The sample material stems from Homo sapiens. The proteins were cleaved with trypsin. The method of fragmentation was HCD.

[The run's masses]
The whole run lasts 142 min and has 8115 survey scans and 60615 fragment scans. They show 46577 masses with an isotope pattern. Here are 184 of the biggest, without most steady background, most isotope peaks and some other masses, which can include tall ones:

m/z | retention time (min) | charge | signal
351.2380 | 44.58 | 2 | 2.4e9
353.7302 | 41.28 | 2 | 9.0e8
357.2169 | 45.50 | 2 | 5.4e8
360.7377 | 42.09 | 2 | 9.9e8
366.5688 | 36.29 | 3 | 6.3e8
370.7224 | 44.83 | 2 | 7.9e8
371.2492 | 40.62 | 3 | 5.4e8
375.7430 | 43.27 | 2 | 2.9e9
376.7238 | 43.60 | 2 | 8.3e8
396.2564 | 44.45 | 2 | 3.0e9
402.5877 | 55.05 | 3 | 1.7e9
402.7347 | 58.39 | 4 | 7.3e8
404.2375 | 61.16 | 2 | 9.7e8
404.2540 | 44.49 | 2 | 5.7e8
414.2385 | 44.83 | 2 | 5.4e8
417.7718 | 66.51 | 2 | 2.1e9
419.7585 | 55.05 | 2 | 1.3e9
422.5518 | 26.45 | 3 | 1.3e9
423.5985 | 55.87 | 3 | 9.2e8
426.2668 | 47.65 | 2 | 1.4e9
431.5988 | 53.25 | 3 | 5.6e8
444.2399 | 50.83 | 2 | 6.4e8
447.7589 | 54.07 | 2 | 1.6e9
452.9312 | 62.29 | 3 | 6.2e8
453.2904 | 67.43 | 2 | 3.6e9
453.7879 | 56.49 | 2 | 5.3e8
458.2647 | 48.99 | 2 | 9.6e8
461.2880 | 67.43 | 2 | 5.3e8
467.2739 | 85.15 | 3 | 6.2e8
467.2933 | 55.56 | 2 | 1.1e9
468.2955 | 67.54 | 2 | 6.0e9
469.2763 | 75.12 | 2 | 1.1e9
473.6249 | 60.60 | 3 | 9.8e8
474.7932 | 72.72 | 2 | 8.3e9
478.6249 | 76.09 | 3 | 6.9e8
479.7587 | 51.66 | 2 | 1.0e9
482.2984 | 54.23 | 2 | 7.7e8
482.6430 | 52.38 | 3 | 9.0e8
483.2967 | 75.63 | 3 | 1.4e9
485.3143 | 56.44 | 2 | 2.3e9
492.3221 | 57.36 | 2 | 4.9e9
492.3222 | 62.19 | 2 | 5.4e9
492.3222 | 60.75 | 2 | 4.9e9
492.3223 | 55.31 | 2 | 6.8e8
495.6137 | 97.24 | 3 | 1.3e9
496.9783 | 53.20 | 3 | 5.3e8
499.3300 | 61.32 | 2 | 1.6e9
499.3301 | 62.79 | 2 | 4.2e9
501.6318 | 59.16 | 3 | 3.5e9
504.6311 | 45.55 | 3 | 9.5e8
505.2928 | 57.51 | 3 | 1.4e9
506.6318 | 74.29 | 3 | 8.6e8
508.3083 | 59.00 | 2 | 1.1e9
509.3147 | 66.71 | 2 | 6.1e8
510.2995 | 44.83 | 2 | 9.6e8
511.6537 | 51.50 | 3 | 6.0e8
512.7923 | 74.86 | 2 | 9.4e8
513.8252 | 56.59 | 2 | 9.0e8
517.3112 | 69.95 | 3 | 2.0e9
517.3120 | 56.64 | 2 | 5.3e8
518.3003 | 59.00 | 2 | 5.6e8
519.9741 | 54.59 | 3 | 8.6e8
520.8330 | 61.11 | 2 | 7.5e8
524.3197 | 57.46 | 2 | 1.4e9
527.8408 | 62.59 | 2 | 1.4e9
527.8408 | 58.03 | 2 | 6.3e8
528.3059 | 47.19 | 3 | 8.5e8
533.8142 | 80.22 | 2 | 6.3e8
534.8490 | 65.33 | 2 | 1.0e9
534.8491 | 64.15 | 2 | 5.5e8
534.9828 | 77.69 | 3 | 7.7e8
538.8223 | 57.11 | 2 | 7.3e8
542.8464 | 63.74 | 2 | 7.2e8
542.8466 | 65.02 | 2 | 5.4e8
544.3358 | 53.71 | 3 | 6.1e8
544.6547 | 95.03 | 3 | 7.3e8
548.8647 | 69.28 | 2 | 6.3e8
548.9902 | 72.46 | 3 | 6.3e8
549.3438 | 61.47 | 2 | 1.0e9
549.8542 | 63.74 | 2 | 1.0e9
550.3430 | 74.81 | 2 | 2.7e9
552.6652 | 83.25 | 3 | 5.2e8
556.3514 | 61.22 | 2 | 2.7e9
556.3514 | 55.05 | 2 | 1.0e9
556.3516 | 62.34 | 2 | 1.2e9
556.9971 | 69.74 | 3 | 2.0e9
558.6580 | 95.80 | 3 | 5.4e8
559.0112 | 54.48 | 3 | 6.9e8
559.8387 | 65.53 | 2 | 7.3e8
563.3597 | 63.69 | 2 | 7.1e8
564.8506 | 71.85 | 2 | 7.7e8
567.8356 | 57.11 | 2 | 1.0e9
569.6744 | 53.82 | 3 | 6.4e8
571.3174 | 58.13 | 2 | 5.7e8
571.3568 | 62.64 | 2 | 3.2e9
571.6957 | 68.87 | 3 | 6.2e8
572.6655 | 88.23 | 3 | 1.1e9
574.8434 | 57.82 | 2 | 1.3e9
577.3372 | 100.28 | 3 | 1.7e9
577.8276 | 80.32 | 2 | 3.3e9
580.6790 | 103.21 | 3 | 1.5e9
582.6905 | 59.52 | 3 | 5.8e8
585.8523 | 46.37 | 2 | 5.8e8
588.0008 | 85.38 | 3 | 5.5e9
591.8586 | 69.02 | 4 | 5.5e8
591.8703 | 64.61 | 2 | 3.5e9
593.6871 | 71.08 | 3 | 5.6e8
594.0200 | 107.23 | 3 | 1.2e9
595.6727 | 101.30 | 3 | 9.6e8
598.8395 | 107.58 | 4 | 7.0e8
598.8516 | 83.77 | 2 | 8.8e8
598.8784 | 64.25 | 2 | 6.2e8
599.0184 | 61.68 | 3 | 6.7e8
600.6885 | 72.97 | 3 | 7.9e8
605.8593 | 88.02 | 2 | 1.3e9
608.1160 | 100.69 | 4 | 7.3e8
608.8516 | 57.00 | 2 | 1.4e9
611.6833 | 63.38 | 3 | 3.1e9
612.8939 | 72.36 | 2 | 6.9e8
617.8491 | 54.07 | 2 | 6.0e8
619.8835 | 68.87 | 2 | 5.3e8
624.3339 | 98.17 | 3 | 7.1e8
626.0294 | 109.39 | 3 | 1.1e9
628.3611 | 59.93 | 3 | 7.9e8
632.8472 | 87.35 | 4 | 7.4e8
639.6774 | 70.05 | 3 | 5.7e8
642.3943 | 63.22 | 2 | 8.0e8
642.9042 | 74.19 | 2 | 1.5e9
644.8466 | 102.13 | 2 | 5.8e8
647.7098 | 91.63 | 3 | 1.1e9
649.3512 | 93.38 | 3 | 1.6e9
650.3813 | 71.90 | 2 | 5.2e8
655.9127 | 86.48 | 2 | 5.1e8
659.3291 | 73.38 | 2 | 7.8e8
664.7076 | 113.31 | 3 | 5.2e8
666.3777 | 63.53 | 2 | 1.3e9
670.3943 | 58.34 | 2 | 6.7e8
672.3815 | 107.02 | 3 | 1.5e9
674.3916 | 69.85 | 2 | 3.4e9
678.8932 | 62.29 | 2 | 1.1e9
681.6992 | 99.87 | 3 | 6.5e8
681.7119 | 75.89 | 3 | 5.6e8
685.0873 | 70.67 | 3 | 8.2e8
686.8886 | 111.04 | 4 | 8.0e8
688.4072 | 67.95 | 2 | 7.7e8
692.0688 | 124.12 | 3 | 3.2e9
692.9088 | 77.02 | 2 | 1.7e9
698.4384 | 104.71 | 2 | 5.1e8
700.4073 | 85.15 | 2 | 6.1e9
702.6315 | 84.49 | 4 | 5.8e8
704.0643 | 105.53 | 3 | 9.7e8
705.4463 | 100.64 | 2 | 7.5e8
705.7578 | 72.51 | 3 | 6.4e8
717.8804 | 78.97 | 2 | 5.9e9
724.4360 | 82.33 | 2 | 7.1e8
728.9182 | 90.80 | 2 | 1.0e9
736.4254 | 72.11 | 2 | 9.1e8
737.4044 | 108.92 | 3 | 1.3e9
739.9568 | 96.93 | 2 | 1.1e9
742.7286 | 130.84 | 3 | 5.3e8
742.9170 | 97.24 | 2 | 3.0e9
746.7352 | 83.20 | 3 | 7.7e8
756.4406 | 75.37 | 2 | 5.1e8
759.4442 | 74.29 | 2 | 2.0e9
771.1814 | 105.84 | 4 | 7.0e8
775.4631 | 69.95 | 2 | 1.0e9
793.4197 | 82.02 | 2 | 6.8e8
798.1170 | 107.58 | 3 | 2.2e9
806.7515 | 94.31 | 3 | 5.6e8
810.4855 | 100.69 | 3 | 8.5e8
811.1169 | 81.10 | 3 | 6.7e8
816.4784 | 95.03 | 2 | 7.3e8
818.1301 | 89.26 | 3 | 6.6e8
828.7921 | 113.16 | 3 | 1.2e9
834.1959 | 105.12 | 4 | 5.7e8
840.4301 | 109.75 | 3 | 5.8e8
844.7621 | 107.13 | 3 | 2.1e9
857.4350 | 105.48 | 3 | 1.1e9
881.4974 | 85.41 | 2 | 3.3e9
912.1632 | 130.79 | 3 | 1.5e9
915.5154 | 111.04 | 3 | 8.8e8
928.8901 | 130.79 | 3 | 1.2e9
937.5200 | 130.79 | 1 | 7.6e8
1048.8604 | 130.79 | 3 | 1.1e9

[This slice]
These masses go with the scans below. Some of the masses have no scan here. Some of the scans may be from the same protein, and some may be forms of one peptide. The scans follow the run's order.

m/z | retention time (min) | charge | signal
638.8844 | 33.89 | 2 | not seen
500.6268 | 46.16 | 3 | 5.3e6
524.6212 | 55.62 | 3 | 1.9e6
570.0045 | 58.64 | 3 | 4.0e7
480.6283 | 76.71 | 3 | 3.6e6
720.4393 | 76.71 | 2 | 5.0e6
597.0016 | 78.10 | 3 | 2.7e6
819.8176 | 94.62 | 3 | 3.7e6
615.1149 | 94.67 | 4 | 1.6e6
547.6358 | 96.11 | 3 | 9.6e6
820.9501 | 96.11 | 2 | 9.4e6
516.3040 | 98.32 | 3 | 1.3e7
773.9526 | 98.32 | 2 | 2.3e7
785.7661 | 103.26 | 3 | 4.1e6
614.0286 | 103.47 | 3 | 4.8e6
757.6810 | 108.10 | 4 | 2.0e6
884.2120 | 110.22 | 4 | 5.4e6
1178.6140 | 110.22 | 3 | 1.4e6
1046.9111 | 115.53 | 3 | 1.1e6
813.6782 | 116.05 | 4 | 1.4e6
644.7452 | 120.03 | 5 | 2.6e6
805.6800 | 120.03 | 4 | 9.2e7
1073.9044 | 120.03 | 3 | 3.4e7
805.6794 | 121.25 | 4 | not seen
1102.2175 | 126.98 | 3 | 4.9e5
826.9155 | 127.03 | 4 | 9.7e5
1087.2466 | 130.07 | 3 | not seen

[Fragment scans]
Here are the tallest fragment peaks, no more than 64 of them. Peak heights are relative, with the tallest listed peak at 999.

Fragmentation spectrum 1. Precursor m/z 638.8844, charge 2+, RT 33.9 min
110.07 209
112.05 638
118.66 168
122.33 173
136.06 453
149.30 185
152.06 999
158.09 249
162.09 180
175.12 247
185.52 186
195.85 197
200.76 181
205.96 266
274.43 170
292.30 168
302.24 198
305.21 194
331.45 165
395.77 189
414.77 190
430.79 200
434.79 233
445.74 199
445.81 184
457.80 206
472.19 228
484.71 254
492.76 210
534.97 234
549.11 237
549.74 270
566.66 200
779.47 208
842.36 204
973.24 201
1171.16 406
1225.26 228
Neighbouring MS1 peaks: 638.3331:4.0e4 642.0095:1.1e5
Annotated peaks: nothing assigned
Best candidate: not identified

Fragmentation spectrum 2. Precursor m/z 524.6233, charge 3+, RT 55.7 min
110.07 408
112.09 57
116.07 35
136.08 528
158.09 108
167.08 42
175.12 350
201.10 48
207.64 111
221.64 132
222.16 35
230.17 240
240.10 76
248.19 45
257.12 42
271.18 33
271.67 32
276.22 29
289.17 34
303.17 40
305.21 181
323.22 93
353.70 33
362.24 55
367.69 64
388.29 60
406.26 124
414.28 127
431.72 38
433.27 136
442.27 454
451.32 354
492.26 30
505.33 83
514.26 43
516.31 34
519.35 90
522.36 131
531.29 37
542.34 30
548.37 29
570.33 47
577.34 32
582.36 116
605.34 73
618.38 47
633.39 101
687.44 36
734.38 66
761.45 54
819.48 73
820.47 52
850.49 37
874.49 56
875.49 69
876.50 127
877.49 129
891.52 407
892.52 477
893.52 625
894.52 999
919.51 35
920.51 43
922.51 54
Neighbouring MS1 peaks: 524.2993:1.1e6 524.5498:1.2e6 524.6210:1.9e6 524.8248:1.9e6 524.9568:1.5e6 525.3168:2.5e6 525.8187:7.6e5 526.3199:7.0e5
Annotated peaks: y1 = 451.32 | y2 = 582.36 | b1 = 442.27 | b1^2 = 221.64 | b2 = 605.34 | b2^2 = 303.17 | b3 = 734.38 | b3^2 = 367.69 | b4^2 = 431.72 | y4-H2O = 820.47 | a1 = 414.28 | a2 = 577.34 | imm(H) = 110.07 | imm(Y) = 136.08 | whole tag = 305.21
Best candidate: [TMTpro]-HYEQQMK[TMTpro] (prob. 98%)
From: Sulfotransferase 1E1 (SULT1E1, P49888)

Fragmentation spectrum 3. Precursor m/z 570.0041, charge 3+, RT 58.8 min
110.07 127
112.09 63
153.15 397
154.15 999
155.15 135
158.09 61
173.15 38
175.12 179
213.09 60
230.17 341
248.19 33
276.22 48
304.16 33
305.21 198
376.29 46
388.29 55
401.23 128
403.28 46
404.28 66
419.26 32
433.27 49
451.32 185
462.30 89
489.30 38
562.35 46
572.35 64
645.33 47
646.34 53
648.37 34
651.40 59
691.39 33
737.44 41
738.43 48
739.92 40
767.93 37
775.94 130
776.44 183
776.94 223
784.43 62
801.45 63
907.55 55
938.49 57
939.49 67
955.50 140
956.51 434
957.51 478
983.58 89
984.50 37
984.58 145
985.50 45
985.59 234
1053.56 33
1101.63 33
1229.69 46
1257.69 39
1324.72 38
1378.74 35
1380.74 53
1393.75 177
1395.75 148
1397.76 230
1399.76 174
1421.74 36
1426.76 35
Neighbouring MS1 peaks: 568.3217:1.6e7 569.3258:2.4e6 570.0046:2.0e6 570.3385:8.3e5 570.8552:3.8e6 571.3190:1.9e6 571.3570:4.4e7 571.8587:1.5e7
Annotated peaks: y1 = 451.32 | y6 = 907.55 | b1 = 433.27 | b4 = 801.45 | b4^2 = 401.23 | b9 = 1257.69 | y2-NH3 = 562.35 | y8-H2O = 1101.63 | b2-NH3 = 572.35 | b4-NH3 = 784.43 | a9 = 1229.69 | imm(R-NH3) = 112.09 | whole tag = 305.21
Best candidate: [TMTpro]-QRPDLGSAQK[TMTpro] (prob. 90%)
From: DNA replication licensing factor MCM4 (MCM4, P33991)

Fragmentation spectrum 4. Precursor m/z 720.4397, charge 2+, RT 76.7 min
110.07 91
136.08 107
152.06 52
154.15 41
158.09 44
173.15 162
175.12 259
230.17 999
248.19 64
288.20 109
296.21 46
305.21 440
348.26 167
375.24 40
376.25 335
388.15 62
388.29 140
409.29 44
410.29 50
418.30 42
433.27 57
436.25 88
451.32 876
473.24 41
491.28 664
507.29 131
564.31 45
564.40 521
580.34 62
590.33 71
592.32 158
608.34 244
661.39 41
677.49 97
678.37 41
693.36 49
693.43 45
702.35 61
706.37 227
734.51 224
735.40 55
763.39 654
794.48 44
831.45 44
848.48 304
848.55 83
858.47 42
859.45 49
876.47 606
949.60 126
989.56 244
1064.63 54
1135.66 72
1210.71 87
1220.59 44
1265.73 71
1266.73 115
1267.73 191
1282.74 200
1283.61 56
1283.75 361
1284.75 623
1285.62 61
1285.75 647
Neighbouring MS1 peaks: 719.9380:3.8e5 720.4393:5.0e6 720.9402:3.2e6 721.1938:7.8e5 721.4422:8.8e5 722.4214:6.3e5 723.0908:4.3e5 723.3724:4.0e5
Annotated peaks: y1 = 451.32 | y2 = 564.40 | y3 = 677.49 | y4 = 734.51 | y5 = 848.55 | y6 = 949.60 | y7 = 1064.63 | b1 = 376.25 | b2 = 491.28 | b3 = 592.32 | b4 = 706.37 | b5 = 763.39 | b6 = 876.47 | b7 = 989.56 | b6-H2O = 858.47 | b6-NH3 = 859.45 | a1 = 348.26 | a4 = 678.37 | a5 = 735.40 | a6 = 848.48 | internal-DTNG = 388.15 | whole tag = 305.21
Best candidate: [TMTpro]-ADTNGIIK[TMTpro] (prob. 99%)
From: ATP-dependent RNA helicase DDX19A (DDX19A, Q9NUU7)

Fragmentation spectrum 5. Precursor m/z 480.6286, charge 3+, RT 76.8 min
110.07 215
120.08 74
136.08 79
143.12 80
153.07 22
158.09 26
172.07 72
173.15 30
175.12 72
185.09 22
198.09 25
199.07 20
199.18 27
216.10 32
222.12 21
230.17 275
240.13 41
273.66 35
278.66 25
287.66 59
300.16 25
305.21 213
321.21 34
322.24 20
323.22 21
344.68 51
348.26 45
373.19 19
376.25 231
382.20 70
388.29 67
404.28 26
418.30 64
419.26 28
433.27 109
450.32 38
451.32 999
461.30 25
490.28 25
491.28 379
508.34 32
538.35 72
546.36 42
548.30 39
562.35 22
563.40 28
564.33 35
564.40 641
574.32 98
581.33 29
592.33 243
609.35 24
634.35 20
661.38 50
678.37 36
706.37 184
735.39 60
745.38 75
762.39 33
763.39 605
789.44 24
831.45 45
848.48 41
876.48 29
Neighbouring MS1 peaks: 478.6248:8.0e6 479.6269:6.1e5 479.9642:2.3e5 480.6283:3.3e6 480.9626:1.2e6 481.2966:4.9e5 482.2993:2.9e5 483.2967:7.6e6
The same neutral mass as scan 4, at another charge and at about the same time. The peaks in common include that scan's b1, b2, b3, b4, b5, b6, y1 and y2.
Annotated peaks: y1 = 451.32 | y2 = 564.40 | b1 = 376.25 | b2 = 491.28 | b3 = 592.33 | b4 = 706.37 | b5 = 763.39 | b6 = 876.48 | b3-H2O = 574.32 | b5-H2O = 745.38 | a1 = 348.26 | a3 = 564.33 | a4 = 678.37 | a5 = 735.39 | a6 = 848.48 | internal-NG = 172.07 | internal-TN-H2O = 198.09 | internal-TN = 216.10 | whole tag = 305.21
Best candidate: [TMTpro]-ADTNGIIK[TMTpro] (prob. 99%)
From: ATP-dependent RNA helicase DDX19A (DDX19A, Q9NUU7)

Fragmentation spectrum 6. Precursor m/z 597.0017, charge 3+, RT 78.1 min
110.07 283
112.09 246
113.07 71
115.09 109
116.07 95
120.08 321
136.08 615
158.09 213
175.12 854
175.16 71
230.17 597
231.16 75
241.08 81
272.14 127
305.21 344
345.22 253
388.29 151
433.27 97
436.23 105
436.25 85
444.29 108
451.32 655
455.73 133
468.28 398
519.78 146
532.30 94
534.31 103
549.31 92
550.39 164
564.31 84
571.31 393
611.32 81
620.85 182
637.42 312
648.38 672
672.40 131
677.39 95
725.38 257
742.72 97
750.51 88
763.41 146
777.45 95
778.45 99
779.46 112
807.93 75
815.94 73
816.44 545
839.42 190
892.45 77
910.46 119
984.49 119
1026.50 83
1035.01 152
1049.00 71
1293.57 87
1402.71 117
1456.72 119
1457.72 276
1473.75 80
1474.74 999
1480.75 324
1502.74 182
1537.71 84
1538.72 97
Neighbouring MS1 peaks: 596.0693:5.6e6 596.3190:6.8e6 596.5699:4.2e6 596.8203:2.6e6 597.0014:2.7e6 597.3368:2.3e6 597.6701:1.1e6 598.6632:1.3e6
Annotated peaks: y1 = 175.12 | y3 = 436.23 | y4 = 549.31 | y5 = 648.38 | y6 = 763.41 | y7 = 892.45 | b4^2 = 571.31 | b5^2 = 620.85 | b6^2 = 677.39 | y1-NH3 = 158.09 | y2-NH3 = 272.14 | imm(R-NH3) = 112.09 | imm(F) = 120.08 | whole tag = 305.21
Best candidate: [TMTpro]-C[Carbamidomethyl]K[TMTpro]EDVIFNR (prob. 99%)
From: Sulfotransferase 1E1 (SULT1E1, P49888)

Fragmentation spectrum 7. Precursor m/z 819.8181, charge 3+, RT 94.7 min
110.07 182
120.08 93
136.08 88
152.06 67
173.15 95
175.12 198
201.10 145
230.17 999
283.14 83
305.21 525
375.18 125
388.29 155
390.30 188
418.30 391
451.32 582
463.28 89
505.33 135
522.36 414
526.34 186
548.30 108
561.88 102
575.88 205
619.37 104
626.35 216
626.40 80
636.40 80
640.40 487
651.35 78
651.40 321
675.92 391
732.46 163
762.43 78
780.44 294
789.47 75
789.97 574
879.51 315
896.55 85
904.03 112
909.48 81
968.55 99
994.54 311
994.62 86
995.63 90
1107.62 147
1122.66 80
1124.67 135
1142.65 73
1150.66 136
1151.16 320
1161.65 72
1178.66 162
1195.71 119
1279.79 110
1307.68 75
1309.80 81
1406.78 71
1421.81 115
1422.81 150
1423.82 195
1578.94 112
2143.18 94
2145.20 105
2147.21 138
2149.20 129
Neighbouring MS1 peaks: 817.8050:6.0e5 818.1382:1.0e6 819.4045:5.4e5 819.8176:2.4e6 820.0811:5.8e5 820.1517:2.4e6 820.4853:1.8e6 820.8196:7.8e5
Annotated peaks: y1 = 451.32 | y2 = 522.36 | y3 = 651.40 | y4 = 780.44 | y5 = 879.51 | y6 = 994.54 | y7 = 1107.62 | y8 = 1178.66 | y10 = 1406.78 | b1 = 418.30 | b2 = 505.33 | b3 = 619.37 | b4^2 = 526.34 | b5^2 = 575.88 | b6 = 1279.79 | b6^2 = 640.40 | b7^2 = 675.92 | b8^2 = 732.46 | b9 = 1578.94 | b9^2 = 789.97 | b11^2 = 904.03 | b12^2 = 968.55 | y4-H2O = 762.43 | a1 = 390.30 | whole tag = 305.21
Best candidate: [TMTpro]-LSNK[TMTpro]VEAIDVEEAK[TMTpro] (prob. 99%)
From: DNA replication licensing factor MCM4 (MCM4, P33991)

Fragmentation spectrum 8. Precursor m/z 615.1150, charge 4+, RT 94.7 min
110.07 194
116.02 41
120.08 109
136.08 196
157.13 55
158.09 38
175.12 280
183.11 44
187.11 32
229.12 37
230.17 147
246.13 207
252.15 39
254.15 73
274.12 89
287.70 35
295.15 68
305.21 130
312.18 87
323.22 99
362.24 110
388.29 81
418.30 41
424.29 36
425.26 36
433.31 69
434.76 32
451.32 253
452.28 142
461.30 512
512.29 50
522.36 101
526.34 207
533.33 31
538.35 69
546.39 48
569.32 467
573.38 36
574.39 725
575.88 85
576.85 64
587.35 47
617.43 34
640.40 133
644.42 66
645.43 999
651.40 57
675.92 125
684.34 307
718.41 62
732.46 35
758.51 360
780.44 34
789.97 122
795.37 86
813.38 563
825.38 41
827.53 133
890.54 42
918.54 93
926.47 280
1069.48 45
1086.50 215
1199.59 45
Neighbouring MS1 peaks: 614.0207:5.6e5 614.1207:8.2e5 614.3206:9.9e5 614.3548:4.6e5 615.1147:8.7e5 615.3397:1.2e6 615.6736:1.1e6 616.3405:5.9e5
Same neutral mass as scan 7, in a different charge state and at about the same time. The peaks in common include that scan's b6^2, b7^2, b8^2, b9^2, y1, y2, y3 and y4.
Annotated peaks: y1 = 451.32 | y2 = 522.36 | y3 = 651.40 | y4 = 780.44 | b1 = 418.30 | b4^2 = 526.34 | b5^2 = 575.88 | b6^2 = 640.40 | b7^2 = 675.92 | b8^2 = 732.46 | b9^2 = 789.97 | y1-H2O = 433.31 | whole tag = 305.21
Best candidate: [TMTpro]-LSNK[TMTpro]VEAIDVEEAK[TMTpro] (prob. 90%)
From: DNA replication licensing factor MCM4 (MCM4, P33991)
Probably mixed in: [TMTpro]-GVIALC[Carbamidomethyl]IEDGSIHR, charge 3, m/z 615.34; its peaks: y1 = 175.12 | y2 = 312.18 | y3 = 425.26 | b2 = 461.30 | y4 = 512.29 | y5 = 569.32 | b3 = 574.39 | b4 = 645.43 | y6 = 684.34 | b5 = 758.51 | y7 = 813.38 | b6 = 918.54 | y8 = 926.47 | y9 = 1086.50 | y10 = 1199.59

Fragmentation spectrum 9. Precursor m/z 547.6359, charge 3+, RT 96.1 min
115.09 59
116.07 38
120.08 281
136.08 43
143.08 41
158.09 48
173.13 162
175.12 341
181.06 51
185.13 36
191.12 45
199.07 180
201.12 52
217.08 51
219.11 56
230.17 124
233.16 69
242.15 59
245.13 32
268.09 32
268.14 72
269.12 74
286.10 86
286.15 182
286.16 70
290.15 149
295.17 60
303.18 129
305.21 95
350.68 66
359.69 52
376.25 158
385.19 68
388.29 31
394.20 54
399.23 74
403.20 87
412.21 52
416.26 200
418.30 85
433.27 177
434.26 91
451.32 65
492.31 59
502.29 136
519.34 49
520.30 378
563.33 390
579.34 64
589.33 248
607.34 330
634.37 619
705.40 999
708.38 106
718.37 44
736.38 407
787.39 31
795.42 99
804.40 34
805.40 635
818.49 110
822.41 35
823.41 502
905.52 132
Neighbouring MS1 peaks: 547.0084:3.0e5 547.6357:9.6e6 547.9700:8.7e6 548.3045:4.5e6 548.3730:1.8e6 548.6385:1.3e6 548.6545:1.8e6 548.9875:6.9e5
Annotated peaks: y1 = 175.12 | y2 = 303.18 | y3 = 416.26 | y4 = 563.33 | y5 = 634.37 | y6 = 705.40 | y7 = 818.49 | y8 = 905.52 | b1 = 376.25 | b2 = 433.27 | b3 = 520.30 | b4 = 607.34 | b5 = 736.38 | b6 = 823.41 | y1-NH3 = 158.09 | y2-NH3 = 286.15 | y3-NH3 = 399.23 | b3-H2O = 502.29 | b4-H2O = 589.33 | b5-H2O = 718.37 | b6-H2O = 805.40 | a3 = 492.31 | a4 = 579.34 | a5 = 708.38 | a6 = 795.42 | internal-AA-CO = 115.09 | internal-AA = 143.08 | internal-SI-CO = 173.13 | internal-IA = 185.13 | internal-AF-CO = 191.12 | internal-SE-H2O = 199.07 | internal-SI = 201.12 | internal-SE = 217.08 | internal-AF = 219.11 | internal-IQ = 242.15 | internal-AAF = 290.15 | imm(F) = 120.08 | whole tag = 305.21
Best candidate: [TMTpro]-AGSSESIAAFIQR (prob. 99%)
From: Large proline-rich protein BAG6 (BAG6, P46379)

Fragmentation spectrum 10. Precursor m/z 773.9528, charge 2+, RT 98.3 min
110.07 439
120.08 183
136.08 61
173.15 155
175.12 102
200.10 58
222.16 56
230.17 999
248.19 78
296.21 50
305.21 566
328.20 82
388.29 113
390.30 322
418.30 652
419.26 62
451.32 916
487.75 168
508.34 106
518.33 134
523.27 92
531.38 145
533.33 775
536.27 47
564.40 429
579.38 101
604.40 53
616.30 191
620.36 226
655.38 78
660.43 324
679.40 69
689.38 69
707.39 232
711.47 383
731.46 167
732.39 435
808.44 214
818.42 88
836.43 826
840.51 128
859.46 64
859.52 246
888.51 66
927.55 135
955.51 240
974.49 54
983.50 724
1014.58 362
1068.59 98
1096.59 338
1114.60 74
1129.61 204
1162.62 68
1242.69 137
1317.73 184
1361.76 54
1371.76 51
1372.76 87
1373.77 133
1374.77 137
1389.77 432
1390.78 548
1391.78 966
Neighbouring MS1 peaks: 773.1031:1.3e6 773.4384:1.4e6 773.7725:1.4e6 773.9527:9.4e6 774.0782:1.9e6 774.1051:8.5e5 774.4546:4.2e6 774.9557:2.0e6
Annotated peaks: y1 = 451.32 | y2 = 564.40 | y3 = 711.47 | y4 = 840.51 | y5 = 927.55 | y6 = 1014.58 | y7 = 1129.61 | b1 = 418.30 | b2 = 533.33 | b3 = 620.36 | b4 = 707.39 | b5 = 836.43 | b6 = 983.50 | b7 = 1096.59 | b4-H2O = 689.38 | b5-H2O = 818.42 | a1 = 390.30 | a4 = 679.40 | a5 = 808.44 | a6 = 955.51 | a7 = 1068.59 | imm(F) = 120.08 | whole tag = 305.21
Best candidate: [TMTpro]-LDSSEFLK[TMTpro] (prob. 99%)
From: Follistatin-related protein 1 (FSTL1, Q12841)
Probably mixed in: [TMTpro]-LLEAQIATGGVIDPVHSHR, charge 3, m/z 773.10; its peaks: y1 = 175.12 | b2 = 531.38 | y4 = 536.27 | b3 = 660.43 | b4 = 731.46 | y6 = 732.39 | b5 = 859.52

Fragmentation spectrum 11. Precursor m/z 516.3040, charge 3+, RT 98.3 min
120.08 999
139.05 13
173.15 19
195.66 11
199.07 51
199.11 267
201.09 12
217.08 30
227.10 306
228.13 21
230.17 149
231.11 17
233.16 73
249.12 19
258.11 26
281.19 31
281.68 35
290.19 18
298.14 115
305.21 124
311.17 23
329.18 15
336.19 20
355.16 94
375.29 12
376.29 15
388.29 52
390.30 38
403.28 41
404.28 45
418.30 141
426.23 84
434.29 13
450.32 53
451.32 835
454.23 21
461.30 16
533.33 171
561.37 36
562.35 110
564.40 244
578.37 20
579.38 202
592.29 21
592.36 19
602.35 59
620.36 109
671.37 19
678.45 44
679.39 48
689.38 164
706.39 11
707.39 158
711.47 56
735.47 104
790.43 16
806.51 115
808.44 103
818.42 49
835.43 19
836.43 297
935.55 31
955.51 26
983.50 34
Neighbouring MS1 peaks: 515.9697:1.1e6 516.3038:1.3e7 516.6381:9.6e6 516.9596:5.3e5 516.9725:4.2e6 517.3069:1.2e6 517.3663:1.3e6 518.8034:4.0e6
Same neutral mass as scan 10, in a different charge state and at about the same time. Recurring here: that scan's b2, b3, b4, b5, b6, y1, y2 and y3.
Annotated peaks: y1 = 451.32 | y2 = 564.40 | y3 = 711.47 | b1 = 418.30 | b2 = 533.33 | b3 = 620.36 | b4 = 707.39 | b5 = 836.43 | b6 = 983.50 | y1-NH3 = 434.29 | b3-H2O = 602.35 | b4-H2O = 689.38 | b5-H2O = 818.42 | a1 = 390.30 | a3 = 592.36 | a4 = 679.39 | a5 = 808.44 | a6 = 955.51 | internal-SE-H2O = 199.07 | internal-SE = 217.08 | imm(F) = 120.08 | whole tag = 305.21
Best candidate: [TMTpro]-LDSSEFLK[TMTpro] (prob. 99%)
From: Follistatin-related protein 1 (FSTL1, Q12841)

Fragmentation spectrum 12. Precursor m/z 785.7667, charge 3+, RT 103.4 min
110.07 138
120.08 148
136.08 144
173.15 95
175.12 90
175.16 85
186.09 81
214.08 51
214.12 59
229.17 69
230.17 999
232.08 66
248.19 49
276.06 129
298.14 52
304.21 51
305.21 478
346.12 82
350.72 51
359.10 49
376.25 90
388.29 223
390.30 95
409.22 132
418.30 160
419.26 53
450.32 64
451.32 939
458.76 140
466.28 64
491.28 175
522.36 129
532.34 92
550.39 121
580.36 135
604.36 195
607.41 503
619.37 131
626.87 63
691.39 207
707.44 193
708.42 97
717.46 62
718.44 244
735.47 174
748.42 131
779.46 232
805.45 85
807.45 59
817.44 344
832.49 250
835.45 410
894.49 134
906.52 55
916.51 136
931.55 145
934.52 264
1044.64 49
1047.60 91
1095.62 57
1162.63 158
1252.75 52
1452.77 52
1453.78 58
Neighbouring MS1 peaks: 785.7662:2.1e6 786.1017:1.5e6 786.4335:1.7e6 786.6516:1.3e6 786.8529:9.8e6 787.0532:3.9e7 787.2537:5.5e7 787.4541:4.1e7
Annotated peaks: y1 = 451.32 | y2 = 550.39 | y3 = 607.41 | y3^2 = 304.21 | y4 = 735.47 | b1 = 376.25 | b2 = 491.28 | b3 = 604.36 | b4 = 691.39 | b5 = 748.42 | b6 = 835.45 | b7 = 934.52 | b8 = 1047.60 | b9 = 1162.63 | y4-H2O = 717.46 | y4-NH3 = 718.44 | b6-H2O = 817.44 | b7-H2O = 916.51 | a6 = 807.45 | a7 = 906.52 | internal-AN = 186.09 | internal-C[Carbamidomethyl]A = 232.08 | internal-DC[Carbamidomethyl] = 276.06 | internal-C[Carbamidomethyl]AN = 346.12 | whole tag = 305.21
Best candidate: [TMTpro]-ADLSGSVLDC[Carbamidomethyl]ANLQGVK[TMTpro] (prob. 99%)
From: BTB/POZ domain-containing protein KCTD9 (KCTD9, Q7L273)

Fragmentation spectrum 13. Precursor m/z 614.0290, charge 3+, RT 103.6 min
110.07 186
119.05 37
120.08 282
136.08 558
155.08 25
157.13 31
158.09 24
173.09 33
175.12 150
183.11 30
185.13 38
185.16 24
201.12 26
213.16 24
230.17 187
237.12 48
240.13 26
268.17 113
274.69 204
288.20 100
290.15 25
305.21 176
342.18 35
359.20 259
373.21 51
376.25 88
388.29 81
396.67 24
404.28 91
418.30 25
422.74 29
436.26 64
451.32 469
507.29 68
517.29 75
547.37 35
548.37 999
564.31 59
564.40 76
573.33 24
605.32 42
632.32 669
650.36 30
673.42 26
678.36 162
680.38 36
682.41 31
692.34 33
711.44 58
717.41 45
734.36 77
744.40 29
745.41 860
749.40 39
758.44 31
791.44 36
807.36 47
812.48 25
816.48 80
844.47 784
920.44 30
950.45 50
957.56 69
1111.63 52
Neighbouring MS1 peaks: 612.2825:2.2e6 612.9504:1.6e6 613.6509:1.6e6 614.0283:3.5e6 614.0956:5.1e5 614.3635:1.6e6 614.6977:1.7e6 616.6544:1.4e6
Annotated peaks: y1 = 451.32 | y2 = 548.37 | y2^2 = 274.69 | y3 = 711.44 | y4 = 812.48 | b2 = 517.29 | b3 = 632.32 | b4 = 745.41 | b5 = 844.47 | b6 = 957.56 | b8-H2O = 1111.63 | a4 = 717.41 | a5 = 816.48 | internal-AT-H2O = 155.08 | internal-IA-CO = 157.13 | internal-AT = 173.09 | internal-IA = 185.13 | internal-LV-CO = 185.16 | internal-LV = 213.16 | imm(Y) = 136.08 | whole tag = 305.21
Best candidate: [TMTpro]-PDDLVIATYPK[TMTpro] (prob. 85%); else [TMTpro]-PDDIVIATYPK[TMTpro] (prob. 10%)
From: Sulfotransferase 1E1 (SULT1E1, P49888) (or a close relative)

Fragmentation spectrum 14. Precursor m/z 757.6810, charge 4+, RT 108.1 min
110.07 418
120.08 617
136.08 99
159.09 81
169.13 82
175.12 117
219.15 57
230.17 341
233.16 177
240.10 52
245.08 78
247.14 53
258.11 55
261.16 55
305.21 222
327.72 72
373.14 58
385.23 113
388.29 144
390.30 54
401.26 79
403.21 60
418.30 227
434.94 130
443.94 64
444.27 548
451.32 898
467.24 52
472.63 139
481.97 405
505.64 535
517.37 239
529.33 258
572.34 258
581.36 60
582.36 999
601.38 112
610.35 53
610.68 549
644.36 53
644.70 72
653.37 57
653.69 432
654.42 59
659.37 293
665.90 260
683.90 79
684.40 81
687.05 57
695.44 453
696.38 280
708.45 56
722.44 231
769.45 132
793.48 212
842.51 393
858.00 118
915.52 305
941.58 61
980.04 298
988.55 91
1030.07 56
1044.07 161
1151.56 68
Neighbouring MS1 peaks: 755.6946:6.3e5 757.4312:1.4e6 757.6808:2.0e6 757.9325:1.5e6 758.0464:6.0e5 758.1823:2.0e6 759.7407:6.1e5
Annotated peaks: y1 = 451.32 | y2 = 582.36 | y3 = 695.44 | y4 = 842.51 | y5 = 941.58 | b1 = 418.30 | b2 = 517.37 | b3 = 654.42 | b3^2 = 327.72 | b4 = 769.45 | b4^2 = 385.23 | b5^2 = 601.38 | b5^3 = 401.26 | b6^2 = 665.90 | b6^3 = 444.27 | b7^2 = 722.44 | b7^3 = 481.97 | b8^3 = 505.64 | b9^2 = 793.48 | b9^3 = 529.33 | b10^2 = 858.00 | b10^3 = 572.34 | b11^2 = 915.52 | b11^3 = 610.68 | b12^2 = 980.04 | b12^3 = 653.69 | b13^2 = 1044.07 | b13^3 = 696.38 | a1 = 390.30 | internal-VF-CO = 219.15 | internal-FL-CO = 233.16 | internal-EQ-H2O = 240.10 | internal-ED = 245.08 | internal-VF = 247.14 | internal-EQ = 258.11 | internal-FL = 261.16 | internal-DEQ = 373.14 | imm(H) = 110.07 | imm(F) = 120.08 | whole tag = 305.21
Best candidate: [TMTpro]-LVHDK[TMTpro]ELAAEDEQVFLMK[TMTpro] (prob. 99%)
From: Cytoplasmic dynein 1 light intermediate chain 2 (DYNC1LI2, O43237)

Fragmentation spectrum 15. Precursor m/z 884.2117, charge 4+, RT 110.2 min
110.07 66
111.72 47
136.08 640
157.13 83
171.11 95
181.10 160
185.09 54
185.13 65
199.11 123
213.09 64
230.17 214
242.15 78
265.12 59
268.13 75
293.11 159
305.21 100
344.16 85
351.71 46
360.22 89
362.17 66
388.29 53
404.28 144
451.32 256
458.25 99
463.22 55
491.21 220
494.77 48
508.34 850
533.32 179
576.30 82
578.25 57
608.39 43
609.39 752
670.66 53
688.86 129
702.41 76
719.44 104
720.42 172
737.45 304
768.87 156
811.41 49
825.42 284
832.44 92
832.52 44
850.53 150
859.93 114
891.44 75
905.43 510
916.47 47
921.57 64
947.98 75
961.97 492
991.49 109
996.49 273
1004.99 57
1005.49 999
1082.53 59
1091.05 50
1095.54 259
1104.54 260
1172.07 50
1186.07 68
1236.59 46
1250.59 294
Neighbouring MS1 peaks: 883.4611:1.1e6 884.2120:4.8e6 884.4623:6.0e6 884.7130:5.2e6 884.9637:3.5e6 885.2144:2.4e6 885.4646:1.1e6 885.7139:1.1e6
Annotated peaks: y1 = 451.32 | y2 = 508.34 | y3 = 609.39 | y4 = 737.45 | y5 = 850.53 | y6 = 921.57 | b1 = 404.28 | b2 = 533.32 | b5 = 832.44 | b6^2 = 494.77 | b7^2 = 576.30 | b9^2 = 688.86 | b10^2 = 768.87 | b11^2 = 825.42 | b12^2 = 905.43 | b13^2 = 961.97 | b14^2 = 1005.49 | b16^2 = 1104.54 | b17^2 = 1186.07 | b18^2 = 1250.59 | y4-H2O = 719.44 | y4-NH3 = 720.42 | y4-H2O^2 = 360.22 | y5-H2O = 832.52 | b14-H2O^2 = 996.49 | b16-H2O^2 = 1095.54 | internal-LA-CO = 157.13 | internal-PT-CO = 171.11 | internal-PT-H2O = 181.10 | internal-PS = 185.09 | internal-LA = 185.13 | internal-PT = 199.11 | internal-LQ = 242.15 | internal-TY = 265.12 | internal-YE = 293.11 | internal-PTY-H2O = 344.16 | internal-PTY = 362.17 | internal-PTYE = 491.21 | imm(Y) = 136.08 | whole tag = 305.21
Best candidate: [TMTpro]-VEPSDRYPQC[Carbamidomethyl]LC[Carbamidomethyl]LSPTYELALQTGK[TMTpro] (prob. 99%)
From: ATP-dependent RNA helicase DDX19A (DDX19A, Q9NUU7)

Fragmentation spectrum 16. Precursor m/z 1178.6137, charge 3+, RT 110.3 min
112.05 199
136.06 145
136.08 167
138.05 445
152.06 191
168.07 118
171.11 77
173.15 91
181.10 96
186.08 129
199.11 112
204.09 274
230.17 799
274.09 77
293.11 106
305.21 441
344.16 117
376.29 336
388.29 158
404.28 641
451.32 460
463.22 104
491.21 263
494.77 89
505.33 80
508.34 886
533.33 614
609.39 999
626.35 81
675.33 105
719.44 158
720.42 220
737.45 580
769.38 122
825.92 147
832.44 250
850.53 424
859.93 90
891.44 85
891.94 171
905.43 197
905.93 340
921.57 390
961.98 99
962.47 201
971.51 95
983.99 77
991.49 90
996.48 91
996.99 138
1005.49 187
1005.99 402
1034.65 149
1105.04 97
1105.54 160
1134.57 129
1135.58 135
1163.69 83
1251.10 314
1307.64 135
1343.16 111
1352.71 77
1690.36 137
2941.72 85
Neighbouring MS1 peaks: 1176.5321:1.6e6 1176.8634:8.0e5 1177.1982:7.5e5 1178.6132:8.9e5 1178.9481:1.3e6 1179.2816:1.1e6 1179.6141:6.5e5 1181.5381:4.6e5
Same neutral mass as scan 15, at another charge and at about the same time. The peaks in common include that scan's b13^2, b14^2, y1, y2, y3, y4, y5 and y6.
Annotated peaks: y1 = 451.32 | y2 = 508.34 | y3 = 609.39 | y4 = 737.45 | y5 = 850.53 | y6 = 921.57 | y7 = 1034.65 | y8 = 1163.69 | b1 = 404.28 | b2 = 533.33 | b5 = 832.44 | b6^2 = 494.77 | b12^2 = 905.43 | b13^2 = 961.98 | b14^2 = 1005.49 | y4-H2O = 719.44 | y4-NH3 = 720.42 | b6-NH3 = 971.51 | b7-NH3 = 1134.57 | b14-H2O^2 = 996.48 | a1 = 376.29 | a2 = 505.33 | internal-PT-CO = 171.11 | internal-PT-H2O = 181.10 | internal-PT = 199.11 | internal-YE = 293.11 | internal-PTYE = 491.21 | internal-PTYELA = 675.33 | imm(Y) = 136.08 | whole tag = 305.21 | b12^2 M+1 = 905.93 | b13^2 M+1 = 962.47 | b14-H2O^2 M+1 = 996.99 | b14^2 M+1 = 1005.99 | b7-NH3 M+1 = 1135.58
Best candidate: [TMTpro]-VEPSDRYPQC[Carbamidomethyl]LC[Carbamidomethyl]LSPTYELALQTGK[TMTpro] (prob. 99%)
From: ATP-dependent RNA helicase DDX19A (DDX19A, Q9NUU7)

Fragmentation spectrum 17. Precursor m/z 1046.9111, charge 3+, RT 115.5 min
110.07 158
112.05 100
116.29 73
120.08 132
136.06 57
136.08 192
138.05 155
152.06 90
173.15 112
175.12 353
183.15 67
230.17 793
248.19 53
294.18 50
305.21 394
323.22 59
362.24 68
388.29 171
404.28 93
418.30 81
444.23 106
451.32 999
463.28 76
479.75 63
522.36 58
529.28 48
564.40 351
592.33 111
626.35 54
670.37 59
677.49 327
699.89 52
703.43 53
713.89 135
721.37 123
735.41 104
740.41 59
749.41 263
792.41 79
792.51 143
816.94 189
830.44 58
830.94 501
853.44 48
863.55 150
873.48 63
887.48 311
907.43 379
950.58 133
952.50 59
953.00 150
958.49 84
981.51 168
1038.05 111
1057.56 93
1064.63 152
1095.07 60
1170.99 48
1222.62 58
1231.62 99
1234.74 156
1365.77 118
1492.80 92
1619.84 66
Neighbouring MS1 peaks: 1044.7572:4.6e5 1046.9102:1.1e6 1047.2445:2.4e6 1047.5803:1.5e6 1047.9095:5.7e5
Annotated peaks: y1 = 451.32 | y2 = 564.40 | y3 = 677.49 | y8 = 1234.74 | y9 = 1365.77 | b11^2 = 830.94 | b12^2 = 887.48 | b13^2 = 953.00 | b18^2 = 1231.62 | b18-H2O^2 = 1222.62 | a2 = 463.28 | a3 = 592.33 | imm(H) = 110.07 | imm(Y) = 136.08 | whole tag = 305.21
Best candidate: [TMTpro]-EGELHRTDYVRIMQENVSLIK[TMTpro] (prob. 90%)
From: Cilia- and flagella-associated protein 57 (CFAP57, Q96MR6)

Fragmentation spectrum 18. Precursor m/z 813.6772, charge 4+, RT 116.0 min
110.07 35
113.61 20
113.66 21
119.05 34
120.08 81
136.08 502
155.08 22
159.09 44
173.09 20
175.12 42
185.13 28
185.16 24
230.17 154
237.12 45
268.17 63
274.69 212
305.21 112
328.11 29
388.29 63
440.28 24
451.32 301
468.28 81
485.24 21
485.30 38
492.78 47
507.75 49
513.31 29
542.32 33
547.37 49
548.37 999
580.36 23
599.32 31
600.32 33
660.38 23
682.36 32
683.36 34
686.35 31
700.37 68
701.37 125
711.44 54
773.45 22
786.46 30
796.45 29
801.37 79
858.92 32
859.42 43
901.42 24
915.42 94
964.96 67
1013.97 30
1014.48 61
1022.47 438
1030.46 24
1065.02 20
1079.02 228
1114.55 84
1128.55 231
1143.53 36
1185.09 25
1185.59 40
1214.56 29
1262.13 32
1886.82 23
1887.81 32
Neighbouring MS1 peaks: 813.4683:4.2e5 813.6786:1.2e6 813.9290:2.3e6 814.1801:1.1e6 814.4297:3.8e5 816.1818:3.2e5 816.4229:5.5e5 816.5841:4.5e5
Compared with scan 13, the neutral mass is about 1411.61 Da heavier. Shared peaks include that scan's y1, y2, y2^2 and y3.
Annotated peaks: y1 = 451.32 | y2 = 548.37 | y2^2 = 274.69 | y3 = 711.44 | b1 = 468.28 | b2 = 686.35 | b3 = 801.37 | b4 = 915.42 | b5 = 1014.48 | b6 = 1143.53 | b7 = 1214.56 | b11^2 = 858.92 | b13^2 = 964.96 | b14^2 = 1022.47 | b15^2 = 1079.02 | b16^2 = 1128.55 | b17^2 = 1185.09 | b14-NH3^2 = 1013.97 | b19-H2O^2 = 1262.13 | a1 = 440.28 | internal-AT-H2O = 155.08 | internal-AT = 173.09 | internal-IA = 185.13 | internal-PDD = 328.11 | imm(F) = 120.08 | imm(Y) = 136.08 | imm(W) = 159.09 | whole tag = 305.21 | b11^2 M+1 = 859.42 | b17^2 M+1 = 1185.59
Best candidate: [TMTpro]-YW[Dioxidation]DNVEAFQARPDDLVIATYPK[TMTpro] (prob. 90%)
From: Sulfotransferase 1E1 (SULT1E1, P49888)

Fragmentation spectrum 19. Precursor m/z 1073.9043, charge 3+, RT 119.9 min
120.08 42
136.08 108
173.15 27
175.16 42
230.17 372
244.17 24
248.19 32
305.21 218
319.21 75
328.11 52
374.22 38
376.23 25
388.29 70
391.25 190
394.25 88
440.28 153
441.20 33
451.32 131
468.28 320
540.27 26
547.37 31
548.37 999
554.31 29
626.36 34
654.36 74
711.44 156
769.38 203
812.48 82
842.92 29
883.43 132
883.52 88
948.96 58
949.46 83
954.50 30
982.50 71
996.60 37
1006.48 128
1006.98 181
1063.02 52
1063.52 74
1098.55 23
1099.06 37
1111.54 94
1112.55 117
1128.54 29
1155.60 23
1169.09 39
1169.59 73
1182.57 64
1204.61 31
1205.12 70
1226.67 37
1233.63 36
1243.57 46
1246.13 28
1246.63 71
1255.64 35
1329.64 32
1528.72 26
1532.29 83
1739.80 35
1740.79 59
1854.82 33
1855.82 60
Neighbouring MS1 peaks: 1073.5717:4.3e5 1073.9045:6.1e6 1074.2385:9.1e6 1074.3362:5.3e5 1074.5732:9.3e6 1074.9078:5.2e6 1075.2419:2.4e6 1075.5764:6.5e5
Compared with scan 18, this peptide measures about 31.99 Da lighter. Shared peaks include that scan's b1, y1, y2 and y3. Shifted by that mass: that scan's b2 to 654.36, b3 to 769.38, b4 to 883.43, b5 to 982.50, b6 to 1111.54.
Annotated peaks: y1 = 451.32 | y2 = 548.37 | y3 = 711.44 | y4 = 812.48 | y5 = 883.52 | y6 = 996.60 | b1 = 468.28 | b2 = 654.36 | b3 = 769.38 | b4 = 883.43 | b5 = 982.50 | b6 = 1111.54 | b7 = 1182.57 | b8 = 1329.64 | b11^2 = 842.92 | b13^2 = 948.96 | b14^2 = 1006.48 | b15^2 = 1063.02 | b16^2 = 1112.55 | b17^2 = 1169.09 | b18^2 = 1204.61 | b19-H2O^2 = 1246.13 | b19-NH3^2 = 1246.63 | a1 = 440.28 | a2 = 626.36 | a5 = 954.50 | internal-PDD = 328.11 | internal-PDDL = 441.20 | internal-PDDLV = 540.27 | imm(F) = 120.08 | imm(Y) = 136.08 | whole tag = 305.21 | b13^2 M+1 = 949.46 | b14^2 M+1 = 1006.98 | b15^2 M+1 = 1063.52 | b17^2 M+1 = 1169.59 | b18^2 M+1 = 1205.12
Best candidate: [TMTpro]-YWDNVEAFQARPDDLVIATYPK[TMTpro] (prob. 99%)
From: Sulfotransferase 1E1 (SULT1E1, P49888)

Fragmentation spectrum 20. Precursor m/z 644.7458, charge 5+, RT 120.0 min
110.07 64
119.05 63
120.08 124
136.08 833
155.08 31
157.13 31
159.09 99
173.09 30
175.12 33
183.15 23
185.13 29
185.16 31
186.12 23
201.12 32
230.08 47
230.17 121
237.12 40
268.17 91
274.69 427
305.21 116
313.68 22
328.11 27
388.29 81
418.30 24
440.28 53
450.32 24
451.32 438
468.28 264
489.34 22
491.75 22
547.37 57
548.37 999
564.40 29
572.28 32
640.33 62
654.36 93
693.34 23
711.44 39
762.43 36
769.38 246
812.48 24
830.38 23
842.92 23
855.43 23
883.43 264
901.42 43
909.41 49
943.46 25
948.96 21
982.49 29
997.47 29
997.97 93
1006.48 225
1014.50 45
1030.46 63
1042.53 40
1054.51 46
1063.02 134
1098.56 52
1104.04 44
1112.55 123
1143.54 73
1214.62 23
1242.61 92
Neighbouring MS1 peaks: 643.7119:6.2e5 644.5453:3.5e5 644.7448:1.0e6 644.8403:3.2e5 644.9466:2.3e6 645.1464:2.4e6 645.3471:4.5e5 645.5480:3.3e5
The same neutral mass as scan 19, in a different charge state and at about the same time. Shared peaks include scan 19's b13^2, b14^2, b15^2, b16^2, y1, y2, y3 and y4.
Annotated peaks: y1 = 451.32 | y2 = 548.37 | y2^2 = 274.69 | y3 = 711.44 | y4 = 812.48 | b1 = 468.28 | b2 = 654.36 | b3 = 769.38 | b4 = 883.43 | b5 = 982.49 | b11^2 = 842.92 | b13^2 = 948.96 | b14^2 = 1006.48 | b15^2 = 1063.02 | b16^2 = 1112.55 | b14-H2O^2 = 997.47 | b14-NH3^2 = 997.97 | b15-NH3^2 = 1054.51 | b16-NH3^2 = 1104.04 | a1 = 440.28 | a4 = 855.43 | internal-AT-H2O = 155.08 | internal-IA-CO = 157.13 | internal-AT = 173.09 | internal-IA = 185.13 | internal-DN = 230.08 | internal-PDD = 328.11 | imm(F) = 120.08 | imm(Y) = 136.08 | imm(W) = 159.09 | whole tag = 305.21
Best candidate: [TMTpro]-YWDNVEAFQARPDDLVIATYPK[TMTpro] (prob. 99%)
From: Sulfotransferase 1E1 (SULT1E1, P49888)

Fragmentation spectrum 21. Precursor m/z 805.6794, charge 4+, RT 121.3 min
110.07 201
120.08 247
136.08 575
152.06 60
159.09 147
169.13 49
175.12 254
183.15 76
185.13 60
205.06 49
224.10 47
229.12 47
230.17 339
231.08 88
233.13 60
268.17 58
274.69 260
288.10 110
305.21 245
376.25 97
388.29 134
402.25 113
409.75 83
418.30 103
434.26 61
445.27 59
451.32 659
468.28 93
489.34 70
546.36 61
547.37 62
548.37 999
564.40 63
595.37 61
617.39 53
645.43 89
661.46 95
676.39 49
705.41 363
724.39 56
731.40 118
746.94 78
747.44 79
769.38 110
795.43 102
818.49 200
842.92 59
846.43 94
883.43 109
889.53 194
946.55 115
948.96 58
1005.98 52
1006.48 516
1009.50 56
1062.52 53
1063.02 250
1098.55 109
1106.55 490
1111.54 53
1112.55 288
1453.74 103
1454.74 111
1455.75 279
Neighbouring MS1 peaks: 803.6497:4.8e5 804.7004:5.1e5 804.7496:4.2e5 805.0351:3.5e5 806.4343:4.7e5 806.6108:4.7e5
Same neutral mass as scan 19, in a different charge state. Recurring here: that scan's b6, b11^2, b13^2, b14^2, b15^2, b16^2, y1 and y2.
Annotated peaks: y1 = 451.32 | y2 = 548.37 | y2^2 = 274.69 | b1 = 468.28 | b3 = 769.38 | b4 = 883.43 | b6 = 1111.54 | b11^2 = 842.92 | b13^2 = 948.96 | b14^2 = 1006.48 | b15^2 = 1063.02 | b16^2 = 1112.55 | internal-IA = 185.13 | internal-VE = 229.12 | imm(F) = 120.08 | imm(Y) = 136.08 | imm(W) = 159.09 | whole tag = 305.21
Best candidate: [TMTpro]-YWDNVEAFQARPDDLVIATYPK[TMTpro] (prob. 99%)
From: Sulfotransferase 1E1 (SULT1E1, P49888)

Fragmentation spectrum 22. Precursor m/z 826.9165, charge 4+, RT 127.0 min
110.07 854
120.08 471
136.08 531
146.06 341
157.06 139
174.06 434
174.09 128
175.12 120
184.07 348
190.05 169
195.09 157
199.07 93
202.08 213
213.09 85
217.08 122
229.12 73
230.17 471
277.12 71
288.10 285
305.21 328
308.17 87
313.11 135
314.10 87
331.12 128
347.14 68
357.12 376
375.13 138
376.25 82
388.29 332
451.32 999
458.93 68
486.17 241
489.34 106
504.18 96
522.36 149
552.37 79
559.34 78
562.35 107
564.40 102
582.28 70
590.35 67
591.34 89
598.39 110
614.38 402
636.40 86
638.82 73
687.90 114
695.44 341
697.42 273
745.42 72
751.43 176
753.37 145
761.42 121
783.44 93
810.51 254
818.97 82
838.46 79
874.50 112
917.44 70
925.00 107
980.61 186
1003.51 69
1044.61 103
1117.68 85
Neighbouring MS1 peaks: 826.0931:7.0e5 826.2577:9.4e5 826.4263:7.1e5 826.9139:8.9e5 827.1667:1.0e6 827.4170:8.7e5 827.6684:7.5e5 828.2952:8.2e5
Annotated peaks: y1 = 451.32 | y2 = 614.38 | y3 = 761.42 | y4 = 874.50 | y6 = 1044.61 | y7^2 = 591.34 | b1 = 174.06 | b2 = 288.10 | b3 = 375.13 | b4 = 504.18 | y3-CH4SO = 697.42 | y4-CH4SO = 810.51 | y6-CH4SO = 980.61 | y7-CH4SO^2 = 559.34 | b3-H2O = 357.12 | b4-H2O = 486.17 | a1 = 146.06 | a3 = 347.14 | internal-NS-CO = 174.09 | internal-NS-H2O = 184.07 | internal-HG = 195.09 | internal-SE-H2O = 199.07 | internal-NS = 202.08 | internal-SE = 217.08 | internal-LD = 229.12 | internal-FE = 277.12 | internal-HGI = 308.17 | internal-NSE-H2O = 313.11 | internal-NSE = 331.12 | internal-EK[TMTpro] = 562.35 | internal-EK[TMTpro]FE = 838.46 | imm(H) = 110.07 | imm(F) = 120.08 | imm(Y) = 136.08 | whole tag = 305.21
Best candidate: [Acetyl]-MNSELDYYEK[TMTpro]FEEVHGILM[Oxidation]YK[TMTpro] (prob. 99%)
From: Sulfotransferase 1E1 (SULT1E1, P49888)

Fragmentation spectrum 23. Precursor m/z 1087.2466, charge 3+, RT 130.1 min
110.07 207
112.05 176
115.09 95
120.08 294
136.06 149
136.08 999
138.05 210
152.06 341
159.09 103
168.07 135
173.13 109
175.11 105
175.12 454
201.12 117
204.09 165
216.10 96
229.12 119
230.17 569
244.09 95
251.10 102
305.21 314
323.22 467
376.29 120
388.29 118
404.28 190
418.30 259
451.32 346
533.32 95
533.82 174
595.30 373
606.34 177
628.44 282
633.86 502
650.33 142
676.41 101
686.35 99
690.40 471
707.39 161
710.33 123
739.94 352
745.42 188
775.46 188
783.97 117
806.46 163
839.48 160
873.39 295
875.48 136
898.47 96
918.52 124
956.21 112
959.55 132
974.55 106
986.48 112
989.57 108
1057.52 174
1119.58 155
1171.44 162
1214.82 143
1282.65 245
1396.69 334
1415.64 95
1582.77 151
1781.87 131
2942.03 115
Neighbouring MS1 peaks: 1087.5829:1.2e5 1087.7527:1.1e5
Annotated peaks: y1 = 175.12 | y6 = 745.42 | y8 = 959.55 | y9 = 1119.58 | y10 = 1282.65 | y11 = 1396.69 | y12 = 1582.77 | y14 = 1781.87 | b1 = 404.28 | b4^2 = 533.82 | b6^2 = 633.86 | b7^2 = 690.40 | b8^2 = 739.94 | b9^2 = 775.46 | b10^2 = 839.48 | a1 = 376.29 | imm(Y) = 136.08 | imm(W) = 159.09 | whole tag = 305.21
Best candidate: [TMTpro]-VDK[TMTpro]DAELVAQWNYC[Carbamidomethyl]TLSQEILR (prob. 99%)
From: Replication termination factor 2 (RTF2, Q9BY42)

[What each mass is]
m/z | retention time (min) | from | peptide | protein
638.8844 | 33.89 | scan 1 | unknown | -
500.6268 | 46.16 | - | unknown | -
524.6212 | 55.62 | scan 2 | [TMTpro]-HYEQQMK[TMTpro] | SULT1E1
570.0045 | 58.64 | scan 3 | [TMTpro]-QRPDLGSAQK[TMTpro] | MCM4
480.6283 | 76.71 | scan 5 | [TMTpro]-ADTNGIIK[TMTpro] | DDX19A
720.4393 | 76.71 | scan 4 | [TMTpro]-ADTNGIIK[TMTpro] | DDX19A
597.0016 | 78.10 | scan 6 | [TMTpro]-C[Carbamidomethyl]K[TMTpro]EDVIFNR | SULT1E1
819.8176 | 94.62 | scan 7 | [TMTpro]-LSNK[TMTpro]VEAIDVEEAK[TMTpro] | MCM4
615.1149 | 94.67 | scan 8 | [TMTpro]-LSNK[TMTpro]VEAIDVEEAK[TMTpro] | MCM4
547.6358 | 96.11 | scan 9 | [TMTpro]-AGSSESIAAFIQR | BAG6
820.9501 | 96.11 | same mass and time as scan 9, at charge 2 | [TMTpro]-AGSSESIAAFIQR | BAG6
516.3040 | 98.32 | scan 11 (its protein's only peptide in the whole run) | [TMTpro]-LDSSEFLK[TMTpro] | FSTL1 (rests on one peptide)
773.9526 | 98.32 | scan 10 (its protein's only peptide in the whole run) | [TMTpro]-LDSSEFLK[TMTpro] | FSTL1 (rests on one peptide)
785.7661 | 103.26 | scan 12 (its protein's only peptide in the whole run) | [TMTpro]-ADLSGSVLDC[Carbamidomethyl]ANLQGVK[TMTpro] | KCTD9 (rests on one peptide)
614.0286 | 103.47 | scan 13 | [TMTpro]-PDDLVIATYPK[TMTpro] | SULT1E1 (or a close relative)
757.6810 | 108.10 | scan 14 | [TMTpro]-LVHDK[TMTpro]ELAAEDEQVFLMK[TMTpro] | DYNC1LI2
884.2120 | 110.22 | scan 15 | [TMTpro]-VEPSDRYPQC[Carbamidomethyl]LC[Carbamidomethyl]LSPTYELALQTGK[TMTpro] | DDX19A
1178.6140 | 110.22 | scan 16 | [TMTpro]-VEPSDRYPQC[Carbamidomethyl]LC[Carbamidomethyl]LSPTYELALQTGK[TMTpro] | DDX19A
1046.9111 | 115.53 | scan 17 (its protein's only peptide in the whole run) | [TMTpro]-EGELHRTDYVRIMQENVSLIK[TMTpro] | CFAP57 (rests on one peptide)
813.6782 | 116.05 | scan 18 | [TMTpro]-YW[Dioxidation]DNVEAFQARPDDLVIATYPK[TMTpro] | SULT1E1
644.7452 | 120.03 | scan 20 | [TMTpro]-YWDNVEAFQARPDDLVIATYPK[TMTpro] | SULT1E1
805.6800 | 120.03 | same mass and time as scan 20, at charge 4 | [TMTpro]-YWDNVEAFQARPDDLVIATYPK[TMTpro] | SULT1E1
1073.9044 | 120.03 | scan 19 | [TMTpro]-YWDNVEAFQARPDDLVIATYPK[TMTpro] | SULT1E1
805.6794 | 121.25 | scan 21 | [TMTpro]-YWDNVEAFQARPDDLVIATYPK[TMTpro] | SULT1E1
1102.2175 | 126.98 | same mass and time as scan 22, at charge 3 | [Acetyl]-MNSELDYYEK[TMTpro]FEEVHGILM[Oxidation]YK[TMTpro] | SULT1E1
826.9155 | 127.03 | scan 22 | [Acetyl]-MNSELDYYEK[TMTpro]FEEVHGILM[Oxidation]YK[TMTpro] | SULT1E1
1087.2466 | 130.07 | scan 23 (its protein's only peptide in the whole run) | [TMTpro]-VDK[TMTpro]DAELVAQWNYC[Carbamidomethyl]TLSQEILR | RTF2 (rests on one peptide)

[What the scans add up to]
- Scans 2, 6, 13, 18, 19, 20, 21 and 22: 5 peptides of Sulfotransferase 1E1 (SULT1E1, P49888). These scans cover residues 1-21, 26-47, 69-77 and 278-284 of its 294 residues. 1 of the peptides could also come from a close relative.
- Scans 3, 7 and 8: 2 peptides of DNA replication licensing factor MCM4 (MCM4, P33991). These scans cover residues 114-123 and 749-762 of its 863 residues.
- Scans 4, 5, 15 and 16: 2 peptides of ATP-dependent RNA helicase DDX19A (DDX19A, Q9NUU7). These scans cover residues 32-39 and 155-179 of its 478 residues.